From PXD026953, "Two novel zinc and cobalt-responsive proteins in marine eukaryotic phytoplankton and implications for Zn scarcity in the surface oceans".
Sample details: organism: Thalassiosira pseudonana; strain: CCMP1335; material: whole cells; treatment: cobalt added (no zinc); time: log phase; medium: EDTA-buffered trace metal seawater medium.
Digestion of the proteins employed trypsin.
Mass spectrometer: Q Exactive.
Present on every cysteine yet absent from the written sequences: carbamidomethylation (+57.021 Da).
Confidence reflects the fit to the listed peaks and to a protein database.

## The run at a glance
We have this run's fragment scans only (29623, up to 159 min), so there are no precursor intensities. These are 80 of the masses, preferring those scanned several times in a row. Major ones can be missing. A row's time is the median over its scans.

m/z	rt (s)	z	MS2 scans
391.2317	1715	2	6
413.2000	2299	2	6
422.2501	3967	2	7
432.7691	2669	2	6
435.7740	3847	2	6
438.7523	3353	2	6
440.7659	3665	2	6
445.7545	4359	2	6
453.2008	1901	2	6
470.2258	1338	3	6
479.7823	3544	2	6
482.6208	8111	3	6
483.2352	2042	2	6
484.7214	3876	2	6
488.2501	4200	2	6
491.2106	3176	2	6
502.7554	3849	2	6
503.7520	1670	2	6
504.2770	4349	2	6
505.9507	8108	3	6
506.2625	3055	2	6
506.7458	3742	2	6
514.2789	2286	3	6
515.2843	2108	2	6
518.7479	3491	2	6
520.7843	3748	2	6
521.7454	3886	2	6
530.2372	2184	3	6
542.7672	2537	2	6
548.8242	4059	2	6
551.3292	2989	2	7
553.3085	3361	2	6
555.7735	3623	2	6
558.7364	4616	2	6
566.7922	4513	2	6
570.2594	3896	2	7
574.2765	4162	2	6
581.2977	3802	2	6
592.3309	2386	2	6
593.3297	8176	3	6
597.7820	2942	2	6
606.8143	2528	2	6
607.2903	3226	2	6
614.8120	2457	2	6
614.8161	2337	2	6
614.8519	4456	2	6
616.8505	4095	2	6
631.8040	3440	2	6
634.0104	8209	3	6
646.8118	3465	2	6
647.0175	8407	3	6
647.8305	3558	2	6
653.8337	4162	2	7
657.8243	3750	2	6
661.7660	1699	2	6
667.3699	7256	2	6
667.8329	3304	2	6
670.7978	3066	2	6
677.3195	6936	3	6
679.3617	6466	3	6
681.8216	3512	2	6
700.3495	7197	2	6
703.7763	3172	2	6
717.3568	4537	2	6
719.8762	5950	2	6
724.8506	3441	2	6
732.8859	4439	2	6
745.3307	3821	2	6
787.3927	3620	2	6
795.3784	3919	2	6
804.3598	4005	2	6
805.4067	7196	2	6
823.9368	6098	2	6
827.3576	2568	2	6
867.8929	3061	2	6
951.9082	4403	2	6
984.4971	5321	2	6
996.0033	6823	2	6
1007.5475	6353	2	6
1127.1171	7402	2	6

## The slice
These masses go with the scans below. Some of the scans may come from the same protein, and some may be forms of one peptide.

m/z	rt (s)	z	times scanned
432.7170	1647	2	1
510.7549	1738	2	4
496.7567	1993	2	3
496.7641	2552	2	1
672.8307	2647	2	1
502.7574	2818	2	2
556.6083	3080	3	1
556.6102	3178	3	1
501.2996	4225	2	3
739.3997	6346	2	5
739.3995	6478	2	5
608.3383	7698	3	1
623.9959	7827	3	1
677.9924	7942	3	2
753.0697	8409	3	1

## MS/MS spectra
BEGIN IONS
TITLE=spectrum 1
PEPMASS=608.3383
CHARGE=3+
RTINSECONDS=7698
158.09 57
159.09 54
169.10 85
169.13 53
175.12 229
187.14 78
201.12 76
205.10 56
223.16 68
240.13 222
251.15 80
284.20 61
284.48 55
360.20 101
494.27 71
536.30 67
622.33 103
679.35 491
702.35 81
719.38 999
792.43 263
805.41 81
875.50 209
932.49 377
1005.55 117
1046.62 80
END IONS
Possible sequences:
  HISVGGQLVNVPSFNVR - 0.99
Protein: RS9, ribosomal protein 9 (RS9, B8C1H2, Thalassiosira pseudonana)
Assignments: 158.09 [y1-NH3] | 175.12 [y1] | 201.12 [int. IS] | 223.16 [a2] | 251.15 [b2] | 360.20 [y6++] | 494.27 [b5] | 622.33 [y5] | 679.35 [b7] | 702.35 [y6-NH3] | 719.38 [y6] | 792.43 [b8] | 932.49 [y8] | 1005.55 [b10]

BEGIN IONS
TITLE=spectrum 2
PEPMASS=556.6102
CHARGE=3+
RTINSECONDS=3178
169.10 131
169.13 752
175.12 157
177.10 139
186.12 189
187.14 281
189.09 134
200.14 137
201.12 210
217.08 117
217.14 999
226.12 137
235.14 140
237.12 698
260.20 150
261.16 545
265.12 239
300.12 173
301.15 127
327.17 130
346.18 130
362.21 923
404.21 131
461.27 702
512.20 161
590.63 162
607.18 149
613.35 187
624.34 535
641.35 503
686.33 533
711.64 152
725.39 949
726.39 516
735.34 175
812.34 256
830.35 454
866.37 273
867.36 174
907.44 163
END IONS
Possible sequences:
  GKDPSDETITYVTNK - 0.99
Protein: Limiting CO2-inducible protein B/C beta carbonyic anhydrase domain-containing protein (THAPSDRAFT_1093, B8BPY6, Thalassiosira pseudonana)
Assignments: 169.10 [b2-NH3] | 186.12 [b2] | 261.16 [y2] | 300.12 [int. DPS] | 301.15 [b3] | 362.21 [y3] | 461.27 [y4] | 624.34 [y5] | 725.39 [y6] | 812.34 [b8-H2O] | 830.35 [b8]

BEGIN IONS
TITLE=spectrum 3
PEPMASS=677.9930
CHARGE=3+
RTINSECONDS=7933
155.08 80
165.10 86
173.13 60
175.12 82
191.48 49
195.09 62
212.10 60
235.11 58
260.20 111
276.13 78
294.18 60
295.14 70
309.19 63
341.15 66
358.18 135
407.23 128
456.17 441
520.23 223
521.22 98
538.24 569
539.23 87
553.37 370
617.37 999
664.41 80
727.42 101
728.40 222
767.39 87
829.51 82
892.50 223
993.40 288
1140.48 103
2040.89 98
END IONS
Possible sequences:
  GHGQGTPGGEDFFQPLM(+15.99)LK - 0.90
Protein: Limiting CO2-inducible protein B/C beta carbonyic anhydrase domain-containing protein (THAPSDRAFT_1093, B8BPY6, Thalassiosira pseudonana)
Assignments: 155.08 [int. PG] | 195.09 [b2] | 212.10 [int. PGG] | 260.20 [y2] | 276.13 [int. FQ] | 295.14 [int. FF] | 309.19 [y5++] | 341.15 [int. PGGE] | 358.18 [int. PLM(+15.99)] | 407.23 [y3] | 456.17 [int. PGGED] | 520.23 [b6-H2O] | 521.22 [b6-NH3] | 538.24 [b6] | 553.37 [y5-CH4SO] | 617.37 [y5] | 728.40 [y6-NH3] | 892.50 [y7] | 993.40 [b11] | 1140.48 [b12]

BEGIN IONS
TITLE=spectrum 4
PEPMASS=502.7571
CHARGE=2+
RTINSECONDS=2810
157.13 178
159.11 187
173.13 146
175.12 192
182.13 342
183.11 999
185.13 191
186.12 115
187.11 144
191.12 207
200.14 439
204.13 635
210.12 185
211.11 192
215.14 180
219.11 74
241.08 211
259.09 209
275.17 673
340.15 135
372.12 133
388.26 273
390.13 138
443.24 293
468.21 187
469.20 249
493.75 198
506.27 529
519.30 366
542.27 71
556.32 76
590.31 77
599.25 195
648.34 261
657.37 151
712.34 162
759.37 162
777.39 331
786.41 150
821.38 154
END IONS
Possible sequences:
  QVEEMLAGK - 0.99
Protein: Synthase of ATP synthase (THAPSDRAFT_29359, B8C8L2, Thalassiosira pseudonana)
Assignments: 157.13 [int. LA-CO] | 185.13 [int. LA] | 186.12 [y2-H2O] | 187.11 [y2-NH3] | 200.14 [a2] | 204.13 [y2] | 210.12 [b2-H2O] | 211.11 [b2-NH3] | 241.08 [int. EE-H2O] | 259.09 [int. EE] | 275.17 [y3] | 340.15 [b3-NH3] | 372.12 [int. EEM-H2O] | 388.26 [y4] | 390.13 [int. EEM] | 468.21 [b4-H2O] | 469.20 [b4-NH3] | 493.75 [precursor-H2O++] | 519.30 [y5] | 599.25 [b5-H2O] | 648.34 [y6] | 712.34 [b6-H2O] | 759.37 [y7-H2O] | 777.39 [y7]

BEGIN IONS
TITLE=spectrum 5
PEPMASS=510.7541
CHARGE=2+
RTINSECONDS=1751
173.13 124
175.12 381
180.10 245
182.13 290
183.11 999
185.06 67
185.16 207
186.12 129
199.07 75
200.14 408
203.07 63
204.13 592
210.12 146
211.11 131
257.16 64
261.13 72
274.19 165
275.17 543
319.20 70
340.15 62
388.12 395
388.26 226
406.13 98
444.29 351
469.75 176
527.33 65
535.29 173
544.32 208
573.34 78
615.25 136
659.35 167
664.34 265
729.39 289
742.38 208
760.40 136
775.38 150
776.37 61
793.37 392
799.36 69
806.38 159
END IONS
Relative to scan 4, this peptide measures about 15.99 Da heavier. Shared peaks include that scan's y2, y3 and y4. Shifted by that mass: scan 4's y5 to 535.29, y6 to 664.34, y7 to 793.37.
Possible sequences:
  QVEEM(+15.99)LAGK - 0.99
Protein: Synthase of ATP synthase (THAPSDRAFT_29359, B8C8L2, Thalassiosira pseudonana)
Assignments: 186.12 [y2-H2O] | 200.14 [a2] | 204.13 [y2] | 210.12 [b2-H2O] | 211.11 [b2-NH3] | 257.16 [y3-H2O] | 275.17 [y3] | 340.15 [b3-NH3] | 388.12 [int. EEM(+15.99)-H2O] | 388.26 [y4] | 406.13 [int. EEM(+15.99)] | 535.29 [y5] | 615.25 [b5-H2O] | 664.34 [y6] | 793.37 [y7] | 799.36 [b7-H2O]

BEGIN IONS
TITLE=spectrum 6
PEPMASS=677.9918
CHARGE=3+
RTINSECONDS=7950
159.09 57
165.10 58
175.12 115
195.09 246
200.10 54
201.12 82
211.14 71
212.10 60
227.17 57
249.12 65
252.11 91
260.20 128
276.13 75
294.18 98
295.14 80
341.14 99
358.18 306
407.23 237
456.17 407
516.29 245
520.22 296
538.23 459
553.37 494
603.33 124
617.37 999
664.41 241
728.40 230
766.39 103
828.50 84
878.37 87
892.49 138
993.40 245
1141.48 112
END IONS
Same precursor as scan 3 and at about the same time. Recurring here: that scan's b2, b6, b11, y2, y3, y5 and y7.
Possible sequences:
  GHGQGTPGGEDFFQPLM(+15.99)LK - 0.99
Protein: Limiting CO2-inducible protein B/C beta carbonyic anhydrase domain-containing protein (THAPSDRAFT_1093, B8BPY6, Thalassiosira pseudonana)
Assignments: 195.09 [b2] | 211.14 [int. PL] | 212.10 [int. PGG] | 252.11 [b3] | 260.20 [y2] | 276.13 [int. FQ] | 295.14 [int. FF] | 341.14 [int. PGGE] | 358.18 [int. PLM(+15.99)] | 407.23 [y3] | 456.17 [int. PGGED] | 520.22 [b6-H2O] | 538.23 [b6] | 553.37 [y5-CH4SO] | 617.37 [y5] | 728.40 [y6-NH3] | 828.50 [y7-CH4SO] | 878.37 [b10] | 892.49 [y7] | 993.40 [b11]

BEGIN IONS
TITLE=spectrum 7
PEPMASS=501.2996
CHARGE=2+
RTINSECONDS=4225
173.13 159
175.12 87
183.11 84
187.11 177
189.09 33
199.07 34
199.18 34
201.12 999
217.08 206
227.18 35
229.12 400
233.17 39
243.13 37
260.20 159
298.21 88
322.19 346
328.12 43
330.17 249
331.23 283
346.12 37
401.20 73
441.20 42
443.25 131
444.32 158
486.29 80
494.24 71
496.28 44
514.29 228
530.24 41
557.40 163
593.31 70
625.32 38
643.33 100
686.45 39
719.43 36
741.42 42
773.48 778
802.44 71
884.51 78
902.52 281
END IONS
Possible sequences:
  VESELLAIK - 0.99
Protein: Synthase of ATP synthase (THAPSDRAFT_29359, B8C8L2, Thalassiosira pseudonana)
Assignments: 189.09 [int. ES-CO] | 199.07 [int. ES-H2O] | 199.18 [int. LL-CO] | 201.12 [a2] | 217.08 [int. ES] | 227.18 [int. LL] | 229.12 [b2] | 243.13 [int. EL] | 260.20 [y2] | 298.21 [int. LLA] | 328.12 [int. ESE-H2O] | 330.17 [int. SEL] | 331.23 [y3] | 346.12 [int. ESE] | 443.25 [y8-NH3++] | 444.32 [y4] | 557.40 [y5] | 686.45 [y6] | 773.48 [y7] | 884.51 [y8-H2O] | 902.52 [y8]

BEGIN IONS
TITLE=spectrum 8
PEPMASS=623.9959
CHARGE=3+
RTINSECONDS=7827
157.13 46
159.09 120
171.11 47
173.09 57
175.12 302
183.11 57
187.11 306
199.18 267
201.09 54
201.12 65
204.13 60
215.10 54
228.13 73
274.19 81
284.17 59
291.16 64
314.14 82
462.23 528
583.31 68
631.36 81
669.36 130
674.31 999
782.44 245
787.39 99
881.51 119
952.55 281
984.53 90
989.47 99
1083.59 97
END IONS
Possible sequences:
  KAPEGSVLVAMLPDTGER - 0.90
Protein: Cysteine synthase (CYS3, B8BQD6, Thalassiosira pseudonana)
Assignments: 171.11 [int. VA] | 175.12 [y1] | 183.11 [b2-NH3] | 187.11 [int. SV] | 314.14 [int. PDT] | 462.23 [y4] | 583.31 [int. PEGSVL] | 669.36 [b7] | 674.31 [y6] | 782.44 [b8] | 787.39 [y7] | 881.51 [b9] | 952.55 [b10] | 989.47 [y9] | 1083.59 [b11]

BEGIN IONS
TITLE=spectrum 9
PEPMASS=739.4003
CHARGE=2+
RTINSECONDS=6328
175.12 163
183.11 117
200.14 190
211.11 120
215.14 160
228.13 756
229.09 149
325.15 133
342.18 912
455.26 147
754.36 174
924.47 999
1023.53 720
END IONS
Possible sequences:
  LNNIVGITDDYIK - 0.90
Protein: Synthase of ATP synthase (THAPSDRAFT_29359, B8C8L2, Thalassiosira pseudonana)
Assignments: 200.14 [a2] | 211.11 [b2-NH3] | 215.14 [int. IT] | 228.13 [b2] | 229.09 [int. NN] | 325.15 [b3-NH3] | 342.18 [b3] | 455.26 [b4] | 754.36 [y6] | 924.47 [y8] | 1023.53 [y9]

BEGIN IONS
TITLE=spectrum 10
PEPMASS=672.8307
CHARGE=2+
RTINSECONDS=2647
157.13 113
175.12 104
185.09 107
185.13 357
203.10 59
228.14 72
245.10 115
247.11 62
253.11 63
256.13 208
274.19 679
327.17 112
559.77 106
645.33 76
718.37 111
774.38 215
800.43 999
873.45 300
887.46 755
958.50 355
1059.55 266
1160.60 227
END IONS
Possible sequences: no peptide assigned

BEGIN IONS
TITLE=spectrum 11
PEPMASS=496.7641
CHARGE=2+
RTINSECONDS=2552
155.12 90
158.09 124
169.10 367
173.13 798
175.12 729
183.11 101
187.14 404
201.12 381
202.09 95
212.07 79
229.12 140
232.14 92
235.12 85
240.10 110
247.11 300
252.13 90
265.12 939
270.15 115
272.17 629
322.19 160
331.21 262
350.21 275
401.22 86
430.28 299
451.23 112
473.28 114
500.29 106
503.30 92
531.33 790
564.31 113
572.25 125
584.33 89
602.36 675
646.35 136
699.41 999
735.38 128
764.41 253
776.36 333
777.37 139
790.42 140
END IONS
Possible sequences:
  EYPATVVGR isolated at M+1 - 0.99
Protein: Serine protease (THAPSDRAFT_875, B8BSP4, Thalassiosira pseudonana)
Assignments: 158.09 [y1-NH3] | 169.10 [int. PA] | 173.13 [int. TV-CO] | 175.12 [y1] | 183.11 [int. TV-H2O] | 201.12 [int. TV] | 232.14 [y2] | 252.13 [int. PAT-H2O] | 265.12 [a2] | 270.15 [int. PAT] | 331.21 [y3] | 350.21 [y7++] | 430.28 [y4] | 531.33 [y5] | 602.36 [y6] | 699.41 [y7]

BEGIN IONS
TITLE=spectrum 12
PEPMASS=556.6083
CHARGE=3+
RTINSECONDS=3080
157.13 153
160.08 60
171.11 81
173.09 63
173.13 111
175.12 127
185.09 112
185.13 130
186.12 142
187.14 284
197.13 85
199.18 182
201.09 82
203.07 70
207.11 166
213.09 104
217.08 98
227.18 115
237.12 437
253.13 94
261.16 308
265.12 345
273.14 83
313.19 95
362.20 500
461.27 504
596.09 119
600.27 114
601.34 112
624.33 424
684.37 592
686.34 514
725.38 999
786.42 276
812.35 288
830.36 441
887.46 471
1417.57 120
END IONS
Same precursor as scan 2, but 2 min earlier. Shared peaks include scan 2's b2, b8, y2, y3, y4, y5 and y6.
Possible sequences:
  GKDPSDETITYVTNK - 0.99
Protein: Limiting CO2-inducible protein B/C beta carbonyic anhydrase domain-containing protein (THAPSDRAFT_1093, B8BPY6, Thalassiosira pseudonana)
Assignments: 173.09 [y3-NH3++] | 185.09 [int. PS] | 186.12 [b2] | 203.07 [int. SD] | 213.09 [int. DP] | 237.12 [int. TY-CO] | 261.16 [y2] | 265.12 [int. TY] | 362.20 [y3] | 461.27 [y4] | 600.27 [b6] | 624.33 [y5] | 725.38 [y6] | 812.35 [b8-H2O] | 830.36 [b8]

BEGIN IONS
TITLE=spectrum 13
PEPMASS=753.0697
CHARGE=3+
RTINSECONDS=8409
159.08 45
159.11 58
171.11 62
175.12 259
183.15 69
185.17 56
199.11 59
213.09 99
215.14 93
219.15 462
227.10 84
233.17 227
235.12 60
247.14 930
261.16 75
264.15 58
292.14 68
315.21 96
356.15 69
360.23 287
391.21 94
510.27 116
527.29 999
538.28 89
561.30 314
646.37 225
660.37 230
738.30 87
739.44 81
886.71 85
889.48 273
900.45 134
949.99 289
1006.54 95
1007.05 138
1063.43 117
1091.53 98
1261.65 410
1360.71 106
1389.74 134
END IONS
Possible sequences:
  VFIVFGPHVGISDTGAVGTVER - 0.90
Protein: Limiting CO2-inducible protein B/C beta carbonyic anhydrase domain-containing protein (THAPSDRAFT_1093, B8BPY6, Thalassiosira pseudonana)
Assignments: 159.08 [int. TG] | 171.11 [int. GI] | 175.12 [y1] | 219.15 [a2] | 233.17 [int. FI-CO] | 235.12 [int. PH] | 247.14 [b2] | 261.16 [int. FI] | 292.14 [int. GPH] | 360.23 [b3] | 391.21 [int. GPHV] | 527.29 [b10++] | 561.30 [y5] | 660.37 [y6] | 889.48 [y9] | 1091.53 [y11] | 1261.65 [y13] | 1360.71 [y14]

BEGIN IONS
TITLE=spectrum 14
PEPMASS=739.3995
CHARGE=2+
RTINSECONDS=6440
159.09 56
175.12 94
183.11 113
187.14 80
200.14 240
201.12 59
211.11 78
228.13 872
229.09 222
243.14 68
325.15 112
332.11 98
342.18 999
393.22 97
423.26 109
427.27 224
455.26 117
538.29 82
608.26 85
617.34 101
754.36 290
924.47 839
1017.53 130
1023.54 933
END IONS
Same precursor as scan 9, but 2 min later. Recurring here: scan 9's b2, b3, b4, y6, y8 and y9.
Possible sequences:
  LNNIVGITDDYIK - 0.99
Protein: Synthase of ATP synthase (THAPSDRAFT_29359, B8C8L2, Thalassiosira pseudonana)
Assignments: 200.14 [a2] | 211.11 [b2-NH3] | 228.13 [b2] | 229.09 [int. NN] | 325.15 [b3-NH3] | 332.11 [int. TDD] | 342.18 [b3] | 423.26 [y3] | 427.27 [a4] | 455.26 [b4] | 538.29 [y4] | 754.36 [y6] | 924.47 [y8] | 1023.54 [y9]

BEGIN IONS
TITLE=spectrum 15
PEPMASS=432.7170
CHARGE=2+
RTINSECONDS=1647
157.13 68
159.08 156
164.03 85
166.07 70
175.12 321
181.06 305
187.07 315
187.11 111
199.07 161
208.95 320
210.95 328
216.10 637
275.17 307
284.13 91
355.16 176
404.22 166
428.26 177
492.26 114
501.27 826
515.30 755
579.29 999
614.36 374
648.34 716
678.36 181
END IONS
Possible sequences:
  SQFPEGAK isolated at M+1 - 0.99
Protein: Synthase of ATP synthase (THAPSDRAFT_29359, B8C8L2, Thalassiosira pseudonana)
Assignments: 199.07 [b2-NH3] | 216.10 [b2] | 275.17 [y3] | 355.16 [int. PEGA] | 404.22 [y4] | 501.27 [y5] | 648.34 [y6]

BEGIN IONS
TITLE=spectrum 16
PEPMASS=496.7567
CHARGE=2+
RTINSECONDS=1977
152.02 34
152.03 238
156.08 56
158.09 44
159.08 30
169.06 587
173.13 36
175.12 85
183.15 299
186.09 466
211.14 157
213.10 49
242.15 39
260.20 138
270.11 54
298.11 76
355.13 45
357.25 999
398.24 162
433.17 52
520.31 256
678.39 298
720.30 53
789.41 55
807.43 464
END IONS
Possible sequences:
  GQEGTYPIK - 0.99
Protein: Protein translocase complex subunit (SEC61-1, B5YLQ8, Thalassiosira pseudonana)
Assignments: 158.09 [a2] | 159.08 [int. GT] | 169.06 [b2-NH3] | 183.15 [int. PI-CO] | 186.09 [b2] | 211.14 [int. PI] | 260.20 [y2] | 298.11 [b3-NH3] | 355.13 [b4-NH3] | 357.25 [y3] | 520.31 [y4] | 678.39 [y6] | 789.41 [y7-H2O] | 807.43 [y7]

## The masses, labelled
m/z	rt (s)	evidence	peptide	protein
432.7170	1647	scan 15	SQFPEGAK isolated at M+1	Synthase of ATP synthase (B8C8L2)
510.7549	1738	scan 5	QVEEM(+15.99)LAGK	Synthase of ATP synthase (B8C8L2)
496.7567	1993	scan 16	GQEGTYPIK	SEC61-1
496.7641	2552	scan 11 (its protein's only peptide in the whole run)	EYPATVVGR isolated at M+1	Serine protease (B8BSP4) (rests on one peptide)
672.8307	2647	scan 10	no label	-
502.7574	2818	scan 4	QVEEMLAGK	Synthase of ATP synthase (B8C8L2)
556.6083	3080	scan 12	GKDPSDETITYVTNK	Limiting CO2-inducible protein B/C beta carbonyic anhydrase domain-containing protein (B8BPY6)
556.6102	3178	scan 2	GKDPSDETITYVTNK	Limiting CO2-inducible protein B/C beta carbonyic anhydrase domain-containing protein (B8BPY6)
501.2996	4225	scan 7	VESELLAIK	Synthase of ATP synthase (B8C8L2)
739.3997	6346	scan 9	LNNIVGITDDYIK	Synthase of ATP synthase (B8C8L2)
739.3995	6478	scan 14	LNNIVGITDDYIK	Synthase of ATP synthase (B8C8L2)
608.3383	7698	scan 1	HISVGGQLVNVPSFNVR	RS9
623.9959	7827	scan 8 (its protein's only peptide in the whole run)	KAPEGSVLVAMLPDTGER	CYS3 (rests on one peptide)
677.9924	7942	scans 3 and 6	GHGQGTPGGEDFFQPLM(+15.99)LK	Limiting CO2-inducible protein B/C beta carbonyic anhydrase domain-containing protein (B8BPY6)
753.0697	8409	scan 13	VFIVFGPHVGISDTGAVGTVER	Limiting CO2-inducible protein B/C beta carbonyic anhydrase domain-containing protein (B8BPY6)

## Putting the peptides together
- Scans 2, 3, 6, 12 and 13: 3 peptides of Limiting CO2-inducible protein B/C beta carbonyic anhydrase domain-containing protein (THAPSDRAFT_1093, B8BPY6, Thalassiosira pseudonana). These scans cover residues 184-205, 261-275 and 315-333 of its 850 residues.
- Scans 4, 5, 7, 9, 14 and 15: 4 peptides of Synthase of ATP synthase (THAPSDRAFT_29359, B8C8L2, Thalassiosira pseudonana). These scans cover residues 57-65, 91-99, 117-129 and 162-169 of its 209 residues.